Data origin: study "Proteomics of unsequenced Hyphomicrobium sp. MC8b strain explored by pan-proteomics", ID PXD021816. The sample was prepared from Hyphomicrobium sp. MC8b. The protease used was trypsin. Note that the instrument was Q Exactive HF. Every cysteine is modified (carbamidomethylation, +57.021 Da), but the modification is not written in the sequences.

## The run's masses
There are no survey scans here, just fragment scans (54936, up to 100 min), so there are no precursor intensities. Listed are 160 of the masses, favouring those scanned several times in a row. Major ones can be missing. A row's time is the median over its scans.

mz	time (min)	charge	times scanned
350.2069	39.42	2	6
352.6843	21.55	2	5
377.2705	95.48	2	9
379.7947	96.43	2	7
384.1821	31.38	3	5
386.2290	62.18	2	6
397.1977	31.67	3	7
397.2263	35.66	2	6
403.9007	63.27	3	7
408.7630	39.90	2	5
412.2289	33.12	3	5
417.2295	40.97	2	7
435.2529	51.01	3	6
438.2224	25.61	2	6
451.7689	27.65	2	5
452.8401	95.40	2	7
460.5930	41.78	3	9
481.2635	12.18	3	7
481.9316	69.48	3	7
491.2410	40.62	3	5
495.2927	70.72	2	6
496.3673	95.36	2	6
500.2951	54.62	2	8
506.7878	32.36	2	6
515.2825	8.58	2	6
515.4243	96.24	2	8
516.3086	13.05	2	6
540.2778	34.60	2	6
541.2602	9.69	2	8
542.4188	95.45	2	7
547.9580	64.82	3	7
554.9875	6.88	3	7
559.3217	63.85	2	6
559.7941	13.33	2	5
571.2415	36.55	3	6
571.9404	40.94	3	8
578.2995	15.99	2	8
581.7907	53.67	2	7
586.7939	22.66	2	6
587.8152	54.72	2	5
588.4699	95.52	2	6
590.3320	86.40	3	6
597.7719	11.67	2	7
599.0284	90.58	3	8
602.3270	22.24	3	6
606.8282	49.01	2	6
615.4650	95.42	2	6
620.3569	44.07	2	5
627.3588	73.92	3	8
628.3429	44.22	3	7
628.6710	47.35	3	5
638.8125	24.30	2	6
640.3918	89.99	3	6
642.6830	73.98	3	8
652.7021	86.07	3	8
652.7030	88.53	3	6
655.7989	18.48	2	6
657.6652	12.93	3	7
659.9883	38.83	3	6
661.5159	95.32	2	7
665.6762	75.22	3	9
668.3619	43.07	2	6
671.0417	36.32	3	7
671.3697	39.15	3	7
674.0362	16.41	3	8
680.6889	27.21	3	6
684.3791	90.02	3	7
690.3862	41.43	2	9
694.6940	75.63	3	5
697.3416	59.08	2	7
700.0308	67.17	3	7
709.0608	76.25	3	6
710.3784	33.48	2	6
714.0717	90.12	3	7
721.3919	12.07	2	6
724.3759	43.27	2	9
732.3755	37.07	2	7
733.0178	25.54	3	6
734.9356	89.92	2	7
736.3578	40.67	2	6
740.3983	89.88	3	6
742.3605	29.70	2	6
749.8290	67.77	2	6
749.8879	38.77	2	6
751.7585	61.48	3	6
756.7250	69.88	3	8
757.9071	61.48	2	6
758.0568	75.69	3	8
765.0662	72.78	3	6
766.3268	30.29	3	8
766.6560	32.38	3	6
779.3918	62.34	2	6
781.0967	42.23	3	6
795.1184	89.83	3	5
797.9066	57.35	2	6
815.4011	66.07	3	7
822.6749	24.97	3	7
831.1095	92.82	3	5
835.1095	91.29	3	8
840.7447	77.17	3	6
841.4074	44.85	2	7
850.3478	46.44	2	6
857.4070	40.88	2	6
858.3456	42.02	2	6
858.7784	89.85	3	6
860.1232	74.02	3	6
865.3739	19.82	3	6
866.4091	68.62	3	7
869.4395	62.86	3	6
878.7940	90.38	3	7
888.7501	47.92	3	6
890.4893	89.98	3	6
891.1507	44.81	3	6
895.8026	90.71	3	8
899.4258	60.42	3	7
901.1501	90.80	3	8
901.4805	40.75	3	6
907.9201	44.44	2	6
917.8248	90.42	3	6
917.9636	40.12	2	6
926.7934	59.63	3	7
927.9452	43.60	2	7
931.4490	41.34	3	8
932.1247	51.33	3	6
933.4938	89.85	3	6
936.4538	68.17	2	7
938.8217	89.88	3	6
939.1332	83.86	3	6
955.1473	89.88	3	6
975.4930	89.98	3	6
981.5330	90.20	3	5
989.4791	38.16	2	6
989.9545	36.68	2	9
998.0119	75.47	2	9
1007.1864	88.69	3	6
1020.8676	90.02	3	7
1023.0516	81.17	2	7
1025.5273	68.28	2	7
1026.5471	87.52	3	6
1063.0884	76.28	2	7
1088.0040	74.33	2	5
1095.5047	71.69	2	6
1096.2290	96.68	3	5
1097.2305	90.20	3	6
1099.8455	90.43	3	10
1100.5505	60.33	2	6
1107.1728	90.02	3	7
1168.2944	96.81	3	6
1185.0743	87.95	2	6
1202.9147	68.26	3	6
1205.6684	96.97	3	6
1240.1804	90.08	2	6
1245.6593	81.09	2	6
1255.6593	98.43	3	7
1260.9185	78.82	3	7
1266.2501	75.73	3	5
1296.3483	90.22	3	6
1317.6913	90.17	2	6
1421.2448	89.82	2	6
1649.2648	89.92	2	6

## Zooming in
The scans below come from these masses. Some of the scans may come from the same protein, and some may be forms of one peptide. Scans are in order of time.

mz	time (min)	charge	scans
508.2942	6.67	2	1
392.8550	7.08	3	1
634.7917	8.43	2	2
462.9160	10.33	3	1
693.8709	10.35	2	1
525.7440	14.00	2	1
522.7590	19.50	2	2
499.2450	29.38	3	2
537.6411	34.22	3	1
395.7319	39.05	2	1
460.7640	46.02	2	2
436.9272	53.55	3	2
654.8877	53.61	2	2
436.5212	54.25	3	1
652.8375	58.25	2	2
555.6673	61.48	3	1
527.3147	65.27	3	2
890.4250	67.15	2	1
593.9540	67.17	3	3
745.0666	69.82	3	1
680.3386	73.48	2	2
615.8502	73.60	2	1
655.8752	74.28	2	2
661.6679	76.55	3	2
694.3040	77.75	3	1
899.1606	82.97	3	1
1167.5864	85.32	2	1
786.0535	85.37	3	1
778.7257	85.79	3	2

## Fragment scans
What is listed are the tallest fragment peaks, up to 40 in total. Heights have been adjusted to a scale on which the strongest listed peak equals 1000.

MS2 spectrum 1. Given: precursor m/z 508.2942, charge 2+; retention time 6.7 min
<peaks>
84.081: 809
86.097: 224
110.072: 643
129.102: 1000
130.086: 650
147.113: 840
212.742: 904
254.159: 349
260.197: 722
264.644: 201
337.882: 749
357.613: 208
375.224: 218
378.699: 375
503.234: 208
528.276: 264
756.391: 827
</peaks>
Rank 1: RPHHIDLK
Confidence: high
Source protein: Large ribosomal subunit protein bL32 (rpmF, A0A1I7NQ14, Hyphomicrobium facile)
Matched peaks:
129.102 → y1-H2O+
147.113 → y1+
756.391 → b6+
84.081 → K-NH3 immonium
260.197 → y2+
130.086 → y1-NH3+
110.072 → H immonium
378.699 → b6++
254.159 → b2+
528.276 → b4+
86.097 → L/I immonium
375.224 → y3+
503.234 → int. HHID
264.644 → b4++

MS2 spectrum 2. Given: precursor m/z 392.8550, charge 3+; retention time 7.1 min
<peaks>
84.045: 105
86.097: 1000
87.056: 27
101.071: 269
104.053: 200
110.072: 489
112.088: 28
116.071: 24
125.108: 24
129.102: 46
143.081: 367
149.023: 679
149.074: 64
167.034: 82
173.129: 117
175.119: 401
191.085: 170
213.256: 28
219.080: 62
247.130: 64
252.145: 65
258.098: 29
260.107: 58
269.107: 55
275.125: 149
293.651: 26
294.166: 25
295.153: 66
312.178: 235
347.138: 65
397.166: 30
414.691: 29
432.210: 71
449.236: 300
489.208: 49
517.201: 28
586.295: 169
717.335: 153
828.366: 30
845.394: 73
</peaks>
Rank 1: LSMQMHHHR
Confidence: very high
Source protein: mannose-1-phosphate guanylyltransferase (SAMN04488557_2649, A0A1I7NPQ1, Hyphomicrobium facile)
Matched peaks:
86.097 → L/I immonium
110.072 → H immonium
175.119 → y1+
449.236 → y3+
101.071 → Q immonium
312.178 → y2+
104.053 → M immonium
191.085 → int. SM-CO
586.295 → y4+
717.335 → y5+
275.125 → int. HH
173.129 → a2+
84.045 → Q-NH3 immonium
845.394 → y6+
432.210 → y3-NH3+
295.153 → y2-NH3+
347.138 → int. SMQ
247.130 → int. HH-CO
219.080 → int. SM
260.107 → int. MQ
269.107 → int. MH
397.166 → int. QMH
828.366 → y6-NH3+
414.691 → y6-NH3++
112.088 → R-NH3 immonium
293.651 → y4++
294.166 → y2-H2O+

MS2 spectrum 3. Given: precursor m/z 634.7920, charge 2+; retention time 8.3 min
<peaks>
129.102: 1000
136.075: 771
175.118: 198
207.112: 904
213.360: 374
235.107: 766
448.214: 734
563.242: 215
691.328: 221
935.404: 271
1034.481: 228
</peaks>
Rank 1: AYVEDKDSGER
Confidence: very high
Source protein: Large ribosomal subunit protein bL32 (rpmF, A0A1I7NQ14, Hyphomicrobium facile)
Matched peaks:
207.112 → a2+
136.075 → Y immonium
235.107 → b2+
448.214 → y4+
935.404 → y8+
1034.481 → y9+
691.328 → y6+
563.242 → y5+
175.118 → y1+

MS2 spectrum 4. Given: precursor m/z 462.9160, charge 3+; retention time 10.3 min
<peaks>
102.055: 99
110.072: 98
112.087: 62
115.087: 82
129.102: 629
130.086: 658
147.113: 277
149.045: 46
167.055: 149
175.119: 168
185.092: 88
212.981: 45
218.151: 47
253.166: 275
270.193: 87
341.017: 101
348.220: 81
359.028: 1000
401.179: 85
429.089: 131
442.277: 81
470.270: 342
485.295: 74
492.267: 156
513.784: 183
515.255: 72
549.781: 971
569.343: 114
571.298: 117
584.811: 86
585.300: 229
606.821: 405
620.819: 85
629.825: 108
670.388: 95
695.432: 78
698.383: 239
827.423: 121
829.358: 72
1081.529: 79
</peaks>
Rank 1: LRAEVEERDAAK
Confidence: very high
Source protein: a variant or close relative of HlyD family secretion protein (SAMN04488557_2894, A0A1I7NQG3, Hyphomicrobium facile)
Matched peaks:
549.781 → b9++
130.086 → y1-NH3+
129.102 → y1-H2O+
470.270 → b4+
147.113 → y1+
253.166 → b2-NH3+
698.383 → b6+
585.300 → b10++
492.267 → b8++
827.423 → b7+
569.343 → b5+
102.055 → E immonium
670.388 → a6+
270.193 → b2+
620.819 → b11++
401.179 → int. ERD
442.277 → a4+
1081.529 → b9-NH3+
112.087 → R-NH3 immonium
218.151 → y2+

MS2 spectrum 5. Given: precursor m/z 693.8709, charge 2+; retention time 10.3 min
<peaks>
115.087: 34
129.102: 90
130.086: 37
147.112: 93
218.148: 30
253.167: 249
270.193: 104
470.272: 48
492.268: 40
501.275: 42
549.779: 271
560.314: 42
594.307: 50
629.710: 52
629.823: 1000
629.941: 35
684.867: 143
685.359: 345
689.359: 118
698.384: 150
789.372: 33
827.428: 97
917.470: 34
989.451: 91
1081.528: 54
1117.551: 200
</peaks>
Same neutral mass as scan 4, at another charge and at about the same time. Recurring here: scan 4's b2+, b4+, b6+, b7+, b8++, b9++, y1+ and y2+.
Rank 1: LRAEVEERDAAK
Confidence: very high
Source protein: a variant or close relative of HlyD family secretion protein (SAMN04488557_2894, A0A1I7NQG3, Hyphomicrobium facile)
Matched peaks:
685.359 → prec-NH3++
549.779 → b9++
253.167 → b2-NH3+
1117.551 → y10+
698.384 → b6+
684.867 → prec-H2O++
689.359 → y6+
270.193 → b2+
827.428 → b7+
147.112 → y1+
129.102 → y1-H2O+
1081.528 → b9-NH3+
470.272 → b4+
560.314 → y5+
492.268 → b8++
130.086 → y1-NH3+
917.470 → y8+
218.148 → y2+

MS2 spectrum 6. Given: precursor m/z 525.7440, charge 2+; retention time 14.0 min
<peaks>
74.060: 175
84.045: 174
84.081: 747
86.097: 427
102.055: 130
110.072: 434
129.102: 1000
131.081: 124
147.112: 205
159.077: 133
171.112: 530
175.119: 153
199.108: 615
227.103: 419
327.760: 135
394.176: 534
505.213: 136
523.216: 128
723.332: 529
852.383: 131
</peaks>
Rank 1: TPESIECSK
Confidence: high
Source protein: PsiF repeat-containing protein (SAMN04488557_0922, A0A1I7N0A9, Hyphomicrobium facile)
Matched peaks:
129.102 → y1-H2O+
84.081 → K-NH3 immonium
199.108 → b2+
394.176 → y3+
171.112 → a2+
723.332 → y6+
86.097 → L/I immonium
227.103 → int. PE
147.112 → y1+
74.060 → a1+
84.045 → E-H2O immonium
505.213 → y4-H2O+
852.383 → y7+
102.055 → E immonium
523.216 → y4+

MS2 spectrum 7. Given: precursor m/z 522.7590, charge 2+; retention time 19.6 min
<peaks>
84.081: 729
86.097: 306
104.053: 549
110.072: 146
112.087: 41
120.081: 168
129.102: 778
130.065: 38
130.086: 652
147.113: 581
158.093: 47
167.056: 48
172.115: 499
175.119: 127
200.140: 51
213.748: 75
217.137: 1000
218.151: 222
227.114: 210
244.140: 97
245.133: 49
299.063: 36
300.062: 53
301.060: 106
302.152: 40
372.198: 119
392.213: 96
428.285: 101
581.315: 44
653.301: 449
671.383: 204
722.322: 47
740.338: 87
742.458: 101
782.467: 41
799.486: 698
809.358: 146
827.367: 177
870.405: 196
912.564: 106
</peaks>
Rank 1: SRFFDSSAK
Confidence: very high
Source protein: DUF2541 domain-containing protein (SAMN04488557_3107, A0A1I7NRN2, Hyphomicrobium facile)
Matched peaks:
129.102 → y1-H2O+
84.081 → K-NH3 immonium
130.086 → y1-NH3+
147.113 → y1+
653.301 → b5+
218.151 → y2+
227.114 → b2-NH3+
827.367 → b7+
120.081 → F immonium
809.358 → b7-H2O+
244.140 → b2+
392.213 → y4+
740.338 → b6+
200.140 → y2-H2O+
722.322 → b6-H2O+
112.087 → R-NH3 immonium

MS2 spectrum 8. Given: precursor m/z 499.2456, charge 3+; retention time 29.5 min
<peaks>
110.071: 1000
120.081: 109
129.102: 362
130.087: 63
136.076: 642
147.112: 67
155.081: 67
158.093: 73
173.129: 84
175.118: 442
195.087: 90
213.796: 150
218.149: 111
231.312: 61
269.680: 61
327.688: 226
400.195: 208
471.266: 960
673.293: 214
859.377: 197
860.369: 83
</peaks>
Rank 1: no peptide assigned

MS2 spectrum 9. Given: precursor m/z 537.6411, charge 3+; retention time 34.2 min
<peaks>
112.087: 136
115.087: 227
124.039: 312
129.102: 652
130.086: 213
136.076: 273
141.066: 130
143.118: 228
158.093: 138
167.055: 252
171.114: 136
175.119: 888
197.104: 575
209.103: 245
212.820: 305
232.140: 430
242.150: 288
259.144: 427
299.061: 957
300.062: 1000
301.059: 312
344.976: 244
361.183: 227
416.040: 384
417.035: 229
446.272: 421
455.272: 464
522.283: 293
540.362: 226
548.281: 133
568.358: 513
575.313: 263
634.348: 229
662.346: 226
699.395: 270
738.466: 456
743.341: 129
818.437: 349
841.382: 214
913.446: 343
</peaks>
Rank 1: GRLQIIGIQDREGR
Confidence: very high
Source protein: DUF2541 domain-containing protein (SAMN04488557_3107, A0A1I7NRN2, Hyphomicrobium facile)
Matched peaks:
175.119 → y1+
197.104 → b2-NH3+
568.358 → b5+
455.272 → b4+
738.466 → b7+
232.140 → y2+
259.144 → y4++
913.446 → y8-NH3+
522.283 → y9++
699.395 → y12++
634.348 → y11-NH3++
361.183 → y3+
540.362 → a5+
158.093 → y1-NH3+
112.087 → R-NH3 immonium
743.341 → y6-NH3+

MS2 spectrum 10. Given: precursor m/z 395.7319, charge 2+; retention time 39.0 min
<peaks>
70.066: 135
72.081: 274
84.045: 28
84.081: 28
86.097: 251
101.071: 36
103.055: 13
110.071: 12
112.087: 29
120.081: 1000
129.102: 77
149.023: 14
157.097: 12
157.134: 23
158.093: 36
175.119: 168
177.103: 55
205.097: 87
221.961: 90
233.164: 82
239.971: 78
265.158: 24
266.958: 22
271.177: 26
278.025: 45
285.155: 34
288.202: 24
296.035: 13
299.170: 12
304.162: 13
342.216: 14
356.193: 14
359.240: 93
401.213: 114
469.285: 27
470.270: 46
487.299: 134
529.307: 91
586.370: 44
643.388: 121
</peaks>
Rank 1: FGVQALR
Confidence: very high
Source protein: Poly(3-hydroxybutyrate) depolymerase (SAMN04488557_2676, A0A1I7NPW2, Hyphomicrobium facile)
Matched peaks:
120.081 → F immonium
72.081 → V immonium
86.097 → L/I immonium
175.119 → y1+
487.299 → y4+
643.388 → y6+
359.240 → y3+
205.097 → b2+
129.102 → int. GV-CO
177.103 → a2+
470.270 → y4-NH3+
586.370 → y5+
158.093 → y1-NH3+
101.071 → Q immonium
285.155 → int. GVQ
112.087 → R-NH3 immonium
84.045 → Q-NH3 immonium
469.285 → y4-H2O+
271.177 → y2-NH3+
288.202 → y2+
356.193 → int. GVQA
342.216 → y3-NH3+
304.162 → b3+
157.097 → int. GV
299.170 → int. VQA

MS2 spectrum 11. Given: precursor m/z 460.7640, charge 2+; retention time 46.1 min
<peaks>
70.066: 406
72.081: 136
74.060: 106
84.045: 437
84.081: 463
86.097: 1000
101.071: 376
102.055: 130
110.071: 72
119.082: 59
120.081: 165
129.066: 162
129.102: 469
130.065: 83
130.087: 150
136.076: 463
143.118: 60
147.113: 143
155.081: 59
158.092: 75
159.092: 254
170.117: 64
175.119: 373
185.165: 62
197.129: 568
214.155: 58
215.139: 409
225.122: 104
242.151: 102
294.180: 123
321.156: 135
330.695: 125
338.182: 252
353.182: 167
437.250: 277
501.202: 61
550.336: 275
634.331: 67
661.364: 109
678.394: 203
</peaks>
Rank 1: EIQLVYR
Confidence: very high
Source protein: DUF2541 domain-containing protein (SAMN04488557_3107, A0A1I7NRN2, Hyphomicrobium facile)
Matched peaks:
86.097 → L/I immonium
136.076 → Y immonium
84.045 → E-H2O immonium
215.139 → a2+
101.071 → Q immonium
175.119 → y1+
437.250 → y3+
550.336 → y4+
338.182 → y2+
678.394 → y5+
353.182 → b3-H2O+
72.081 → V immonium
321.156 → y2-NH3+
102.055 → a1+
661.364 → y5-NH3+
225.122 → b2-H2O+
242.151 → int. IQ
158.092 → y1-NH3+
214.155 → int. IQ-CO

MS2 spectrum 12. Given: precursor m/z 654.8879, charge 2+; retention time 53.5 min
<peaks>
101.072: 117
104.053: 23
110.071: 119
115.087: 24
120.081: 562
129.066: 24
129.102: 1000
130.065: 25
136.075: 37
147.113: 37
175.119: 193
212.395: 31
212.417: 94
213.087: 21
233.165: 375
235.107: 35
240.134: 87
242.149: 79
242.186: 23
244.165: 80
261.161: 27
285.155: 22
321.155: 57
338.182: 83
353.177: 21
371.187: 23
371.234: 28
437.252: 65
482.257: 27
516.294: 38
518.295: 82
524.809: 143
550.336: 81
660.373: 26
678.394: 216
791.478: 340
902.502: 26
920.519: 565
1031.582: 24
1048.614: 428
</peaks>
Against scan 11, this peptide measures about 388.25 Da heavier. The peaks in common include scan 11's y1+, y2+, y3+, y4+ and y5+.
Rank 1: FIKEIQLVYR
Confidence: very high
Source protein: DUF2541 domain-containing protein (SAMN04488557_3107, A0A1I7NRN2, Hyphomicrobium facile)
Matched peaks:
920.519 → y7+
120.081 → F immonium
1048.614 → y8+
233.165 → a2+
791.478 → y6+
678.394 → y5+
175.119 → y1+
524.809 → y8++
101.072 → Q immonium
338.182 → y2+
518.295 → b4+
550.336 → y4+
242.149 → int. IQ
437.252 → y3+
321.155 → y2-NH3+
516.294 → y8-NH3++
136.075 → Y immonium
261.161 → b2+
902.502 → y7-H2O+
1031.582 → y8-NH3+
242.186 → int. IK

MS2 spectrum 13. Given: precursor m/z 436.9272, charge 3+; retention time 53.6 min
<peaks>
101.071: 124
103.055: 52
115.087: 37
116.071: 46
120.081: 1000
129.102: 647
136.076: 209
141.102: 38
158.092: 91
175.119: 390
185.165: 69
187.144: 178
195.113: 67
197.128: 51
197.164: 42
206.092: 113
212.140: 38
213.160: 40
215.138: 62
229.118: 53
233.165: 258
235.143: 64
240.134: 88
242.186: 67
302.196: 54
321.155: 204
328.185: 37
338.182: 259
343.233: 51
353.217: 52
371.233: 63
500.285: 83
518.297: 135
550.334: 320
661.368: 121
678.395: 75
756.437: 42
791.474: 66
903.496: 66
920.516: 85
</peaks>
Same neutral mass as scan 12, in a different charge state and at about the same time. The peaks in common include that scan's b4+, y1+, y2+, y4+, y5+, y6+ and y7+.
Rank 1: FIKEIQLVYR
Confidence: very high
Source protein: DUF2541 domain-containing protein (SAMN04488557_3107, A0A1I7NRN2, Hyphomicrobium facile)
Matched peaks:
120.081 → F immonium
175.119 → y1+
550.334 → y4+
338.182 → y2+
233.165 → a2+
136.076 → Y immonium
321.155 → y2-NH3+
518.297 → b4+
101.071 → Q immonium
661.368 → y5-NH3+
158.092 → y1-NH3+
920.516 → y7+
500.285 → b4-H2O+
678.395 → y5+
185.165 → int. LV-CO
242.186 → int. IK
903.496 → y7-NH3+
791.474 → y6+
213.160 → int. LV

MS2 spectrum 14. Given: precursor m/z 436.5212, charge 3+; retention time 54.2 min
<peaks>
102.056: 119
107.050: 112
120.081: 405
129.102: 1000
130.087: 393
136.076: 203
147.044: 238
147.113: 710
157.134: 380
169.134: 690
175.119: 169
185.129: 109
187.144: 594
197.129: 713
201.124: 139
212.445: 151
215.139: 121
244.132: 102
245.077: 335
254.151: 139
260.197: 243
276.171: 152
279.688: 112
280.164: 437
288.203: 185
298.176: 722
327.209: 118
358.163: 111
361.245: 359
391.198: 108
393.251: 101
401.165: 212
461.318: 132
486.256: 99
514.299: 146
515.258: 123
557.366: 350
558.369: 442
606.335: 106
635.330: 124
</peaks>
Rank 1: no peptide assigned

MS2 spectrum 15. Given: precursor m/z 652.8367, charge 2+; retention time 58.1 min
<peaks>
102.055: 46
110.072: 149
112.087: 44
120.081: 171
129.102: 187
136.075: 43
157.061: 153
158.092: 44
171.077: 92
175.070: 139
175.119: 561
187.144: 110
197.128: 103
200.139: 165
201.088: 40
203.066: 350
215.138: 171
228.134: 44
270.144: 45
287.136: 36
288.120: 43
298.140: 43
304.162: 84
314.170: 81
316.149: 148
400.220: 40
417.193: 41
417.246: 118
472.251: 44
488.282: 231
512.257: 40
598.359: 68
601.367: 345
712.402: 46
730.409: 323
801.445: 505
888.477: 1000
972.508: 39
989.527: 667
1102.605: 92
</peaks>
Rank 1: SDLTSAELALER
Confidence: very high
Source protein: HlyD family secretion protein (SAMN04488557_2894, A0A1I7NQG3, Hyphomicrobium facile)
Matched peaks:
888.477 → y8+
989.527 → y9+
175.119 → y1+
801.445 → y7+
203.066 → b2+
601.367 → y5+
730.409 → y6+
488.282 → y4+
215.138 → int. LT
316.149 → b3+
175.070 → a2+
417.246 → y3+
187.144 → int. LT-CO
197.128 → int. LT-H2O
1102.605 → y10+
304.162 → y2+
314.170 → int. AEL
712.402 → y6-H2O+
102.055 → E immonium
112.087 → R-NH3 immonium
158.092 → y1-NH3+
288.120 → int. SAE
298.140 → b3-H2O+
201.088 → int. AE
400.220 → y3-NH3+
972.508 → y9-NH3+
287.136 → y2-NH3+

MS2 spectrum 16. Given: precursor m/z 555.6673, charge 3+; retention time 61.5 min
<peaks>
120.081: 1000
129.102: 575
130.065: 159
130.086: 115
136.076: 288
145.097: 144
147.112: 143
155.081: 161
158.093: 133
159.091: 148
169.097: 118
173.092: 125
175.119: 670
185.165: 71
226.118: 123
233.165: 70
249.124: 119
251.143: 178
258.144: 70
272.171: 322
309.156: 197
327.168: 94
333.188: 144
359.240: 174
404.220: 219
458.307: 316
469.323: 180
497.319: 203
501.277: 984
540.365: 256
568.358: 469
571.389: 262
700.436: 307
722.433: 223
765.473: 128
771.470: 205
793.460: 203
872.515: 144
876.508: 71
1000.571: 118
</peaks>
Rank 1: RLNLAPGATAEIVALR
Confidence: very high
Matched peaks:
175.119 → y1+
568.358 → b5+
458.307 → y4+
700.436 → y6+
571.389 → y5+
722.433 → b7+
771.470 → y7+
497.319 → b4+
793.460 → b8+
469.323 → a4+
359.240 → y3+
872.515 → y8+
158.093 → y1-NH3+
765.473 → a8+
226.118 → int. APG
1000.571 → y10+
327.168 → int. PGAT
876.508 → b9-H2O+

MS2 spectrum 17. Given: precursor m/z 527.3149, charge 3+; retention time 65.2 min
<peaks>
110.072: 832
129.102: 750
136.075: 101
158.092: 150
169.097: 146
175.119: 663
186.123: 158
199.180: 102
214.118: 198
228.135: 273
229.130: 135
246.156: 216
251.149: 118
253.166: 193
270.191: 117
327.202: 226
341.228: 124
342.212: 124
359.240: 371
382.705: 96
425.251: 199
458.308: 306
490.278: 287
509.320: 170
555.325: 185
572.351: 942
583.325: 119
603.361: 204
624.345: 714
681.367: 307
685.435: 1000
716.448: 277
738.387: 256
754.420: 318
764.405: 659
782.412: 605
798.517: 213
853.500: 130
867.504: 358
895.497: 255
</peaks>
Rank 1: IRAPADGTILNVLGR[Methyl]
Confidence: low
Source protein: HlyD family secretion protein (SAMN04488557_2894, A0A1I7NQG3, Hyphomicrobium facile), if the peptide is right
Matched peaks:
685.435 → y6+
572.351 → y5+
624.345 → b6+
764.405 → b8-H2O+
782.412 → b8+
359.240 → y3+
867.504 → a9+
754.420 → a8+
681.367 → b7+
458.308 → y4+
228.135 → int. LN
895.497 → b9+
327.202 → int. LNV
246.156 → y2+
798.517 → y7+
214.118 → int. NV
253.166 → b2-NH3+
555.325 → y5-NH3+
509.320 → b5+
186.123 → int. NV-CO
169.097 → int. AP
229.130 → y2-NH3+
342.212 → y3-NH3+
341.228 → b3+
270.191 → b2+
382.705 → b8-H2O++

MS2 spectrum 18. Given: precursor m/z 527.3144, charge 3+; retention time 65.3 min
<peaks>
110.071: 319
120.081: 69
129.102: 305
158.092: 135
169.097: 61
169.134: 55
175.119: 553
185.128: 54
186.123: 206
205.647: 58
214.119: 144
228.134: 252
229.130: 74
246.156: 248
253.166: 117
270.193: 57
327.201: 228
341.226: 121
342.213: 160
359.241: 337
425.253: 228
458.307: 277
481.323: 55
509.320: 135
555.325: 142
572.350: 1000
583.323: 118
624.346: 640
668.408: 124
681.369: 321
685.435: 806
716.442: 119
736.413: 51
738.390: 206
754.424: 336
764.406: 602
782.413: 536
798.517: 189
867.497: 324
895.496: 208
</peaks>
Rank 1: IRAPADGTILNVLGR[Methyl]
Confidence: low
Source protein: HlyD family secretion protein (SAMN04488557_2894, A0A1I7NQG3, Hyphomicrobium facile), if the peptide is right
Matched peaks:
572.350 → y5+
685.435 → y6+
624.346 → b6+
764.406 → b8-H2O+
782.413 → b8+
359.241 → y3+
754.424 → a8+
681.369 → b7+
458.307 → y4+
228.134 → int. LN
246.156 → y2+
327.201 → int. LNV
895.496 → b9+
186.123 → int. NV-CO
798.517 → y7+
342.213 → y3-NH3+
214.119 → int. NV
555.325 → y5-NH3+
509.320 → b5+
668.408 → y6-NH3+
341.226 → b3+
253.166 → b2-NH3+
229.130 → y2-NH3+
169.097 → int. AP
270.193 → b2+
481.323 → a5+

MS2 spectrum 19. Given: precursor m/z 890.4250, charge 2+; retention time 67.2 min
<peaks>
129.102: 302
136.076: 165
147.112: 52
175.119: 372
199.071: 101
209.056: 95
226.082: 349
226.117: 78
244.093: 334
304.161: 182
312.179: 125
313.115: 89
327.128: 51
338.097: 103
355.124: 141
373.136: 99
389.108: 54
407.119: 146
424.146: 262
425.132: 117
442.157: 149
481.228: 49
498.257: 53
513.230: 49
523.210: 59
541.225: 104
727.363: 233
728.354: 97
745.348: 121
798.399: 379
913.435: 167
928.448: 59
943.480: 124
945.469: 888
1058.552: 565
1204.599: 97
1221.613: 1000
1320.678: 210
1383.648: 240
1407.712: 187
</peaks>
Rank 1: ENESVYIFATQWHR
Confidence: very high
Source protein: mannose-1-phosphate guanylyltransferase (SAMN04488557_2649, A0A1I7NPQ1, Hyphomicrobium facile)
Matched peaks:
1221.613 → y9+
945.469 → y7+
1058.552 → y8+
798.399 → y6+
175.119 → y1+
226.082 → b2-H2O+
244.093 → b2+
727.363 → y5+
1320.678 → y10+
1407.712 → y11+
136.076 → Y immonium
442.157 → b4-H2O+
355.124 → b3-H2O+
312.179 → y2+
541.225 → b5-H2O+
373.136 → b3+
1204.599 → y9-NH3+
928.448 → y7-NH3+
498.257 → y3+
481.228 → y3-NH3+

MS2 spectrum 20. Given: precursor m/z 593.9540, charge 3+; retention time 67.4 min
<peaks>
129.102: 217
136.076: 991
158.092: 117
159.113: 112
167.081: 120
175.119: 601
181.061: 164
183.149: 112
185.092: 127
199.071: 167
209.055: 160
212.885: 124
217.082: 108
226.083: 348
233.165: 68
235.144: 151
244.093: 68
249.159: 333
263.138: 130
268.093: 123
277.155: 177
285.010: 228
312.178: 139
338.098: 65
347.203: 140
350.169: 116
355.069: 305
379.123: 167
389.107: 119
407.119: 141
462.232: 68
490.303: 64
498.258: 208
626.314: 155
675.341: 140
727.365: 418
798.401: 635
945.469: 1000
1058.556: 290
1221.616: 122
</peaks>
The same neutral mass as scan 19, in a different charge state and at about the same time. The peaks in common include scan 19's y1+, y2+, y3+, y5+, y6+, y7+, y8+ and y9+.
Rank 1: ENESVYIFATQWHR
Confidence: very high
Source protein: mannose-1-phosphate guanylyltransferase (SAMN04488557_2649, A0A1I7NPQ1, Hyphomicrobium facile)
Matched peaks:
945.469 → y7+
136.076 → Y immonium
798.401 → y6+
175.119 → y1+
727.365 → y5+
226.083 → b2-H2O+
249.159 → int. YI-CO
1058.556 → y8+
498.258 → y3+
277.155 → int. YI
199.071 → int. ES-H2O
626.314 → y4+
235.144 → int. VY-CO
312.178 → y2+
263.138 → int. VY
1221.616 → y9+
158.092 → y1-NH3+
350.169 → int. SVY
217.082 → int. ES
244.093 → b2+

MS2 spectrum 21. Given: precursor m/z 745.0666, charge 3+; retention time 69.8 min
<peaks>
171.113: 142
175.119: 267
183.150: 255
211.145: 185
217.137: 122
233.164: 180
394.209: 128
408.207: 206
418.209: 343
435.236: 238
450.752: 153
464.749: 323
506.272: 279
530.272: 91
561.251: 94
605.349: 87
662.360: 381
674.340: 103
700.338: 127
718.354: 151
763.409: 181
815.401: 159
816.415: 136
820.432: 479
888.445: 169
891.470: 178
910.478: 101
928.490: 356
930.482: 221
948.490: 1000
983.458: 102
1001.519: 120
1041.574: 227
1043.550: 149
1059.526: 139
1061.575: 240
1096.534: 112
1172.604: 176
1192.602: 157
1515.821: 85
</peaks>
Rank 1: LPPDGHTPIIMIGAGTGVAPYR
Confidence: very high
Matched peaks:
948.490 → y10+
820.432 → y8+
662.360 → y6+
928.490 → b9+
418.209 → y3-NH3+
464.749 → b9++
506.272 → y4+
175.119 → y1+
183.150 → a2+
1061.575 → y11+
435.236 → y3+
1041.574 → b10+
930.482 → y10-H2O+
408.207 → b8++
211.145 → b2+
763.409 → y7+
891.470 → y9+
1172.604 → b11+
815.401 → b8+
1192.602 → y12+
718.354 → b7+
1043.550 → y11-H2O+
171.113 → int. IG
700.338 → b7-H2O+
910.478 → b9-H2O+
605.349 → y5+
1515.821 → y15+

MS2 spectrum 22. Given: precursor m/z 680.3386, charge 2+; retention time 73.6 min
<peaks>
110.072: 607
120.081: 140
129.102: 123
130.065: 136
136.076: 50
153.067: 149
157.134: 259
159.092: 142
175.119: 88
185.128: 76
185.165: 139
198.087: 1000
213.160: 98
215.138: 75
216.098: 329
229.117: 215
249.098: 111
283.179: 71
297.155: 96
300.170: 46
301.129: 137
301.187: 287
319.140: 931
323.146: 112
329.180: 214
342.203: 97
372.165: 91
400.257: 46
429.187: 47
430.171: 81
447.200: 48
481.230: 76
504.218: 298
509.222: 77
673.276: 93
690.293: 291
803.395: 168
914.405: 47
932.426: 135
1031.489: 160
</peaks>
Rank 1: GSAIVEIWGQH[Oxidation]F
Confidence: moderate
Source protein: DUF2541 domain-containing protein (SAMN04488557_3107, A0A1I7NRN2, Hyphomicrobium facile), if the peptide is right
Matched peaks:
198.087 → b3-H2O+
319.140 → y2+
110.072 → H immonium
216.098 → b3+
504.218 → y4+
690.293 → y5+
301.187 → a4+
157.134 → int. AI-CO
229.117 → int. VE
329.180 → b4+
803.395 → y6+
1031.489 → y8+
159.092 → W immonium
120.081 → F immonium
185.165 → int. IV-CO
301.129 → y2-H2O+
932.426 → y7+
213.160 → int. IV
342.203 → int. IVE
673.276 → y5-NH3+
372.165 → int. WGQ
430.171 → y3-NH3+
185.128 → int. AI
447.200 → y3+
429.187 → y3-H2O+
914.405 → y7-H2O+
300.170 → int. IW

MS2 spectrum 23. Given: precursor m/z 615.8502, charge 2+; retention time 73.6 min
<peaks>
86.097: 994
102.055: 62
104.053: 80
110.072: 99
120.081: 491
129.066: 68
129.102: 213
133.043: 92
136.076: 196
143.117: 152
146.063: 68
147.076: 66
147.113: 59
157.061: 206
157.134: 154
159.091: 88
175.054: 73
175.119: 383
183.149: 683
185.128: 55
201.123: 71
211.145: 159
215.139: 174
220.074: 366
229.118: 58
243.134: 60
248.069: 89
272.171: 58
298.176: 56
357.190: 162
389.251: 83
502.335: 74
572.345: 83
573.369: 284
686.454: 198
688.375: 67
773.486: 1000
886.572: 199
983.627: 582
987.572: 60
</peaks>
Rank 1: CSPISLAITIR
Confidence: very high
Source protein: 3-hydroxyisobutyryl-CoA hydrolase (SAMN04488557_1932, A0A1I7NF80, Hyphomicrobium facile)
Matched peaks:
773.486 → y7+
86.097 → L/I immonium
183.149 → int. PI-CO
983.627 → y9+
175.119 → y1+
220.074 → a2+
573.369 → y5+
886.572 → y8+
686.454 → y6+
215.139 → int. IT
211.145 → int. PI
157.134 → int. LA-CO
133.043 → a1+
248.069 → b2+
389.251 → y3+
502.335 → y4+
201.123 → int. IS
298.176 → int. SPI
185.128 → int. LA

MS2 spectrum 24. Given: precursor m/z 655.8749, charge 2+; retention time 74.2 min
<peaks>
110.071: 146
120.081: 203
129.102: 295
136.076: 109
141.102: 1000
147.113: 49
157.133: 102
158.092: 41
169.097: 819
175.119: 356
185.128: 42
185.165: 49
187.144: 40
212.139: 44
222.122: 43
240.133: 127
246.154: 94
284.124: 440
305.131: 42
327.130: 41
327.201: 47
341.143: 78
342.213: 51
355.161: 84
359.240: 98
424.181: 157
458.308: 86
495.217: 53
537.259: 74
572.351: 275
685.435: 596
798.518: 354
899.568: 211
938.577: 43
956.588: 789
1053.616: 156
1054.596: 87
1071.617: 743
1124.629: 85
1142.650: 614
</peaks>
Rank 1: APADGTILNVLGR[Methyl]
Confidence: low
Source protein: HlyD family secretion protein (SAMN04488557_2894, A0A1I7NQG3, Hyphomicrobium facile), if the peptide is right
Matched peaks:
141.102 → a2+
169.097 → b2+
956.588 → y9+
1071.617 → y10+
1142.650 → y11+
685.435 → y6+
284.124 → int. PAD
798.518 → y7+
572.351 → y5+
899.568 → y8+
240.133 → b3+
359.240 → y3+
246.154 → y2+
1054.596 → y10-NH3+
458.308 → y4+
355.161 → b4+
341.143 → int. PADG
495.217 → b6-H2O+
342.213 → y3-NH3+
327.201 → int. LNV
212.139 → a3+
222.122 → b3-H2O+
938.577 → y9-H2O+

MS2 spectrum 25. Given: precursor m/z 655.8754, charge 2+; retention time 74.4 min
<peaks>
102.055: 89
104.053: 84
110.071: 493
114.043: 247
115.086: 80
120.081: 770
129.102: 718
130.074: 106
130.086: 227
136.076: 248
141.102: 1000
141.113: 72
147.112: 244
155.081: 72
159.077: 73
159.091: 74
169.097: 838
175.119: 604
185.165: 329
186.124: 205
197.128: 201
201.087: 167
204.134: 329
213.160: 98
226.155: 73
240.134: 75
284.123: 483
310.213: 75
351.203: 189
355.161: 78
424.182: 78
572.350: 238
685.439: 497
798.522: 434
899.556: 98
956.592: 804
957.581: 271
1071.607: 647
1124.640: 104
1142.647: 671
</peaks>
Rank 1: APADGTILNVLGR[Methyl]
Confidence: low
Source protein: HlyD family secretion protein (SAMN04488557_2894, A0A1I7NQG3, Hyphomicrobium facile), if the peptide is right
Matched peaks:
141.102 → a2+
169.097 → b2+
956.592 → y9+
1142.647 → y11+
1071.607 → y10+
685.439 → y6+
284.123 → int. PAD
798.522 → y7+
185.165 → int. VL-CO
572.350 → y5+
1124.640 → y11-H2O+
213.160 → int. VL
899.556 → y8+
355.161 → b4+
240.134 → b3+
159.077 → int. GT

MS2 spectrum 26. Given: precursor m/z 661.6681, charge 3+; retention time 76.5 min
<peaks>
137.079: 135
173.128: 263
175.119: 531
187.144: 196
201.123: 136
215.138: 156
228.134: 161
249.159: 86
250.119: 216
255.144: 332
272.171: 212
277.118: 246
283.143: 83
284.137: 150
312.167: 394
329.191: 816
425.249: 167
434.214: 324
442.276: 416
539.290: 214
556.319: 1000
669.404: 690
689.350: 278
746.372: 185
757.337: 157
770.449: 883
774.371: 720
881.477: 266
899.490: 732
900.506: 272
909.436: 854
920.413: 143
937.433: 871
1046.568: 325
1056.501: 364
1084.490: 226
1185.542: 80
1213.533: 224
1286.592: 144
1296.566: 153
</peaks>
Rank 1: NYRPWGYFETLNIGPR
Confidence: very high
Source protein: mannose-1-phosphate guanylyltransferase (SAMN04488557_2649, A0A1I7NPQ1, Hyphomicrobium facile)
Matched peaks:
556.319 → y5+
770.449 → y7+
937.433 → b7+
909.436 → a7+
329.191 → y3+
899.490 → y8+
774.371 → b6+
669.404 → y6+
175.119 → y1+
442.276 → y4+
312.167 → y3-NH3+
1056.501 → a8+
255.144 → y2-NH3+
1046.568 → y9+
434.214 → b3+
881.477 → y8-H2O+
277.118 → int. FE
1084.490 → b8+
1213.533 → b9+
250.119 → a2+
539.290 → y5-NH3+
272.171 → y2+
187.144 → int. TL-CO
746.372 → a6+
425.249 → y4-NH3+
228.134 → int. LN
757.337 → b6-NH3+
215.138 → int. TL
1296.566 → b10-H2O+
284.137 → int. PW
920.413 → b7-NH3+
1185.542 → a9+

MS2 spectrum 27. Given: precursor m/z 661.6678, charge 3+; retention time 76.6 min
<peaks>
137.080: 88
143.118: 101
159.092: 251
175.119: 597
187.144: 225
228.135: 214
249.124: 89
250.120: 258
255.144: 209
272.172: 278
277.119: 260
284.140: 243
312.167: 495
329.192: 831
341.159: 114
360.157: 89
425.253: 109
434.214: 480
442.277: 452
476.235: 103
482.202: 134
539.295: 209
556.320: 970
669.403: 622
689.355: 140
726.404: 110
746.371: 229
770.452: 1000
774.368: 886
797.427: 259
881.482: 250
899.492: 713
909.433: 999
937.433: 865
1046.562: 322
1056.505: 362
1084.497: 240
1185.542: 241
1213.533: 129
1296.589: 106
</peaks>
Same precursor as scan 26 and at about the same time. The peaks in common include scan 26's y2+, y3+, y4+, y5+, y6+, y7+, y8+ and y9+.
Rank 1: NYRPWGYFETLNIGPR
Confidence: very high
Source protein: mannose-1-phosphate guanylyltransferase (SAMN04488557_2649, A0A1I7NPQ1, Hyphomicrobium facile)
Matched peaks:
770.452 → y7+
909.433 → a7+
556.320 → y5+
774.368 → b6+
937.433 → b7+
329.192 → y3+
899.492 → y8+
669.403 → y6+
175.119 → y1+
312.167 → y3-NH3+
434.214 → b3+
442.277 → y4+
1056.505 → a8+
1046.562 → y9+
272.172 → y2+
277.119 → int. FE
250.120 → a2+
159.092 → W immonium
881.482 → y8-H2O+
284.140 → int. PW
1185.542 → a9+
1084.497 → b8+
746.371 → a6+
228.135 → int. LN
255.144 → y2-NH3+
539.295 → y5-NH3+
1213.533 → b9+
341.159 → int. PWG
425.253 → y4-NH3+
1296.589 → b10-H2O+
249.124 → int. FE-CO

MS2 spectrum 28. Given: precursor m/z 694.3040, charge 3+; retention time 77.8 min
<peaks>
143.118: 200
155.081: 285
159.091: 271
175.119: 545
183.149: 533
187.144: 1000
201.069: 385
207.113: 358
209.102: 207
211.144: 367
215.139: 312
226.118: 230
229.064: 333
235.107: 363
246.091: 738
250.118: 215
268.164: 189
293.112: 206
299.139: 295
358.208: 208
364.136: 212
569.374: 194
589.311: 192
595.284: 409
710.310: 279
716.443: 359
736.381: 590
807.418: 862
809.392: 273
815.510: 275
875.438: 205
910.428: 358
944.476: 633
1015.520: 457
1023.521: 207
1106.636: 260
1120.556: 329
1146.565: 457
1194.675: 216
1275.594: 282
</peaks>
Rank 1: MNYYAYEMAHAFMSPVR
Confidence: high
Source protein: Poly(3-hydroxybutyrate) depolymerase (SAMN04488557_2676, A0A1I7NPW2, Hyphomicrobium facile)
Matched peaks:
807.418 → y7+
246.091 → b2+
944.476 → y8+
736.381 → y6+
175.119 → y1+
1015.520 → y9+
1146.565 → y10+
229.064 → b2-NH3+
1275.594 → y11+
589.311 → y5+

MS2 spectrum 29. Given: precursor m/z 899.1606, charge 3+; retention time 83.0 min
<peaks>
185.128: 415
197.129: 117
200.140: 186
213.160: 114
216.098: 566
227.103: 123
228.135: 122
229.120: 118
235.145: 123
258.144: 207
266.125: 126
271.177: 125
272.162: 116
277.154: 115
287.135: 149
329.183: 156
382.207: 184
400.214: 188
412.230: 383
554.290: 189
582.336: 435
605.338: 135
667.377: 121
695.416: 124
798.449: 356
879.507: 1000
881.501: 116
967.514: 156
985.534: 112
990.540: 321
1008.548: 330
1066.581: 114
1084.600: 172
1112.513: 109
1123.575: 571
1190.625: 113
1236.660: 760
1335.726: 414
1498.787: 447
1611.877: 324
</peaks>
Rank 1: LASQIGSGLTGVLYVLDEPSIGLHQK
Confidence: very high
Matched peaks:
879.507 → y8+
1236.660 → y11+
1123.575 → y10+
216.098 → int. SQ
1498.787 → y13+
582.336 → y5+
185.128 → b2+
1335.726 → y12+
412.230 → y3+
1008.548 → y9+
1611.877 → y14+
990.540 → y9-H2O+
258.144 → y2-NH3+
382.207 → b4-H2O+
1084.600 → b12+
329.183 → int. SQI
967.514 → b11-H2O+
287.135 → int. ASQ
605.338 → int. PSIGLH
266.125 → int. HQ
695.416 → y6+
227.103 → int. EP
229.120 → int. LD
272.162 → b3+
277.154 → int. LY
1066.581 → b12-H2O+
213.160 → int. VL
985.534 → b11+

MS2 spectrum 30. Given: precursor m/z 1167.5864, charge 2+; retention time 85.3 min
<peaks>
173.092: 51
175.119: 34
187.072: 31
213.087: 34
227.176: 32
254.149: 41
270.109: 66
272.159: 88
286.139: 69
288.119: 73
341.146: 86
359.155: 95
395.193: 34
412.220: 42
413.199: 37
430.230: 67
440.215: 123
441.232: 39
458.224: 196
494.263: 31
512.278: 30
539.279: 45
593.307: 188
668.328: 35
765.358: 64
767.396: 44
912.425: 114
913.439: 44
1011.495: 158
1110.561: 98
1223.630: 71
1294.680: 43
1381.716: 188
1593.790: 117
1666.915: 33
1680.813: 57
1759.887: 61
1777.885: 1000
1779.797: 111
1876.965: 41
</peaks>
Rank 1: VGETAVPSPDSALVVFGDMSSLR
Confidence: very high
Source protein: a variant or close relative of HlyD family secretion protein (SAMN04488557_2894, A0A1I7NQG3, Hyphomicrobium facile)
Matched peaks:
1777.885 → y17+
458.224 → b5+
593.307 → y5+
1381.716 → y13+
1011.495 → y9+
440.215 → b5-H2O+
1593.790 → y15+
912.425 → y8+
1110.561 → y10+
359.155 → int. GETA
272.159 → int. TAV
288.119 → int. GET
286.139 → b3+
430.230 → a5+
270.109 → int. GET-H2O
765.358 → y7+
1680.813 → y16+
173.092 → int. TA
539.279 → b6-H2O+
1294.680 → y12+
254.149 → int. TAV-H2O
1876.965 → y18+
175.119 → y1+
213.087 → int. PD
187.072 → int. GE

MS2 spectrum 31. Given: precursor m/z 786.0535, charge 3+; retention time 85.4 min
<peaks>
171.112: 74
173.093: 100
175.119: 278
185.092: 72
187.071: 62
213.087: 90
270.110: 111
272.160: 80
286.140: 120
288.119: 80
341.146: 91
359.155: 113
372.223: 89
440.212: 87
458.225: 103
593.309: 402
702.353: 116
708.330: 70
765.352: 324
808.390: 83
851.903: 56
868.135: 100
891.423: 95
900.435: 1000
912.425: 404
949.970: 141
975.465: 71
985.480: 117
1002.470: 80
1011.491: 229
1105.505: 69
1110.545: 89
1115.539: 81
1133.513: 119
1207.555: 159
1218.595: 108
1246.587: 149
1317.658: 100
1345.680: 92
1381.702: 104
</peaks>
Compared with scan 30, the neutral mass is about 21.98 Da heavier. The peaks in common include that scan's b5+, y1+, y5+, y7+, y8+, y9+, y10+ and y13+.
Rank 1: VGETAVPSPDSALVVFGDMSSLR plus a sodium ion in place of a proton (+21.982 Da), site not determined
Confidence: high
Source protein: a variant or close relative of HlyD family secretion protein (SAMN04488557_2894, A0A1I7NQG3, Hyphomicrobium facile)
Matched peaks:
900.435 → y17++
912.425 → y8+
593.309 → y5+
765.352 → y7+
175.119 → y1+
1011.491 → y9+
1246.587 → b13+
949.970 → y18++
286.140 → b3+
1133.513 → b12+
985.480 → y19++
359.155 → int. GETA
270.110 → int. GET-H2O
1218.595 → a13+
1381.702 → y13+
458.225 → b5+
173.093 → int. TA
1317.658 → a14+
891.423 → y17-H2O++
1345.680 → b14+
1110.545 → y10+
440.212 → b5-H2O+
808.390 → y15++
288.119 → int. GET
272.160 → int. TAV
171.112 → int. AV
185.092 → int. PS
708.330 → y6+
187.071 → int. GE
851.903 → y16++

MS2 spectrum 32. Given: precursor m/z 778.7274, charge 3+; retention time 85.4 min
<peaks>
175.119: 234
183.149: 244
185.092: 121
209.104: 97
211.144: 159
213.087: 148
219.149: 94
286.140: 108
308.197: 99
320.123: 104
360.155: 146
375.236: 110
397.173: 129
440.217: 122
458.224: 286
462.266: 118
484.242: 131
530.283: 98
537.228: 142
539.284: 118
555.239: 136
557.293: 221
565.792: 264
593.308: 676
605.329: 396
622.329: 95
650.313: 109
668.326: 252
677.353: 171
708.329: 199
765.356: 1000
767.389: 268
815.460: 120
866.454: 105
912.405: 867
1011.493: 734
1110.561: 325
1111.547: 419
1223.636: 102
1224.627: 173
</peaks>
Same neutral mass as scan 30, at another charge and at about the same time. The peaks in common include scan 30's b3+, b5+, y1+, y5+, y7+, y9+ and y10+.
Rank 1: VGETAVPSPDSALVVFGDMSSLR
Confidence: very high
Source protein: a variant or close relative of HlyD family secretion protein (SAMN04488557_2894, A0A1I7NQG3, Hyphomicrobium facile)
Matched peaks:
765.356 → y7+
1011.493 → y9+
593.308 → y5+
1110.561 → y10+
458.224 → b5+
175.119 → y1+
557.293 → b6+
708.329 → y6+
213.087 → int. PD
555.239 → int. PSPDSA
484.242 → int. PDSAL
397.173 → int. PSPD
440.217 → b5-H2O+
185.092 → int. PS
462.266 → y4+
539.284 → b6-H2O+
375.236 → y3+
286.140 → b3+
320.123 → int. FGD
1223.636 → y11+

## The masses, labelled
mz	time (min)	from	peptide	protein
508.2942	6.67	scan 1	RPHHIDLK	rpmF
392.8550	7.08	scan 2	LSMQMHHHR	mannose-1-phosphate guanylyltransferase (A0A1I7NPQ1)
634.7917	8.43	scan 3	AYVEDKDSGER	rpmF
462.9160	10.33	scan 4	LRAEVEERDAAK	a variant or close relative of HlyD family secretion protein (A0A1I7NQG3)
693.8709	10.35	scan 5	LRAEVEERDAAK	a variant or close relative of HlyD family secretion protein (A0A1I7NQG3)
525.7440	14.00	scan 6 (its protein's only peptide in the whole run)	TPESIECSK	PsiF repeat-containing protein (A0A1I7N0A9) (rests on one peptide)
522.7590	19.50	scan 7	SRFFDSSAK	DUF2541 domain-containing protein (A0A1I7NRN2)
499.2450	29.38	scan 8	unknown	-
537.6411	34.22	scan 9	GRLQIIGIQDREGR	DUF2541 domain-containing protein (A0A1I7NRN2)
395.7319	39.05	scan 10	FGVQALR	Poly(3-hydroxybutyrate) depolymerase (A0A1I7NPW2)
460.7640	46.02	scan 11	EIQLVYR	DUF2541 domain-containing protein (A0A1I7NRN2)
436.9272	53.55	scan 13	FIKEIQLVYR	DUF2541 domain-containing protein (A0A1I7NRN2)
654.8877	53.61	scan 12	FIKEIQLVYR	DUF2541 domain-containing protein (A0A1I7NRN2)
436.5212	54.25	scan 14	unknown	-
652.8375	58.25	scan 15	SDLTSAELALER	HlyD family secretion protein (A0A1I7NQG3)
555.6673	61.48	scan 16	RLNLAPGATAEIVALR	-
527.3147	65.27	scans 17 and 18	IRAPADGTILNVLGR[Methyl] (uncertain)	HlyD family secretion protein (A0A1I7NQG3), if the peptide is right
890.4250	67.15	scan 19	ENESVYIFATQWHR	mannose-1-phosphate guanylyltransferase (A0A1I7NPQ1)
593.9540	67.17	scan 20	ENESVYIFATQWHR	mannose-1-phosphate guanylyltransferase (A0A1I7NPQ1)
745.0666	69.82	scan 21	LPPDGHTPIIMIGAGTGVAPYR	-
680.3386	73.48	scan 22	GSAIVEIWGQH[Oxidation]F (uncertain)	DUF2541 domain-containing protein (A0A1I7NRN2), if the peptide is right
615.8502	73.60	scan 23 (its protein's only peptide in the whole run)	CSPISLAITIR	3-hydroxyisobutyryl-CoA hydrolase (A0A1I7NF80) (rests on one peptide)
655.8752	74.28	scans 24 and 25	APADGTILNVLGR[Methyl] (uncertain)	HlyD family secretion protein (A0A1I7NQG3), if the peptide is right
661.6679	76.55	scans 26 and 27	NYRPWGYFETLNIGPR	mannose-1-phosphate guanylyltransferase (A0A1I7NPQ1)
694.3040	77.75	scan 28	MNYYAYEMAHAFMSPVR	Poly(3-hydroxybutyrate) depolymerase (A0A1I7NPW2)
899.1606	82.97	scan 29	LASQIGSGLTGVLYVLDEPSIGLHQK	-
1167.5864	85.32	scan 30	VGETAVPSPDSALVVFGDMSSLR	a variant or close relative of HlyD family secretion protein (A0A1I7NQG3)
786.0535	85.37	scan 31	VGETAVPSPDSALVVFGDMSSLR and a sodium ion in place of a proton (+21.982 Da), position not fixed by the fragments	a variant or close relative of HlyD family secretion protein (A0A1I7NQG3)
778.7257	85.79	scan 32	VGETAVPSPDSALVVFGDMSSLR	a variant or close relative of HlyD family secretion protein (A0A1I7NQG3)

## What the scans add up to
- Scans 1 and 3: 2 peptides of Large ribosomal subunit protein bL32 (rpmF, A0A1I7NQ14, Hyphomicrobium facile). These scans cover residues 26-36 and 38-45 of its 61 residues.
- Scans 2, 19, 20, 26 and 27: 3 peptides of mannose-1-phosphate guanylyltransferase (SAMN04488557_2649, A0A1I7NPQ1, Hyphomicrobium facile). These scans cover residues 356-371, 385-393 and 417-430 of its 470 residues.
- Scans 4, 5, 15, 30, 31 and 32: 3 peptides of HlyD family secretion protein (SAMN04488557_2894, A0A1I7NQG3, Hyphomicrobium facile) or of its close relatives. Scans 17, 18, 24 and 25 may belong here too.
- Scans 7, 9, 11, 12 and 13: 4 peptides of DUF2541 domain-containing protein (SAMN04488557_3107, A0A1I7NRN2, Hyphomicrobium facile). These scans cover residues 136-149, 273-282 and 407-415 of its 429 residues. Scan 22 may belong here too.
- Scans 10 and 28: 2 peptides of Poly(3-hydroxybutyrate) depolymerase (SAMN04488557_2676, A0A1I7NPW2, Hyphomicrobium facile). These scans cover residues 1-24 of its 461 residues.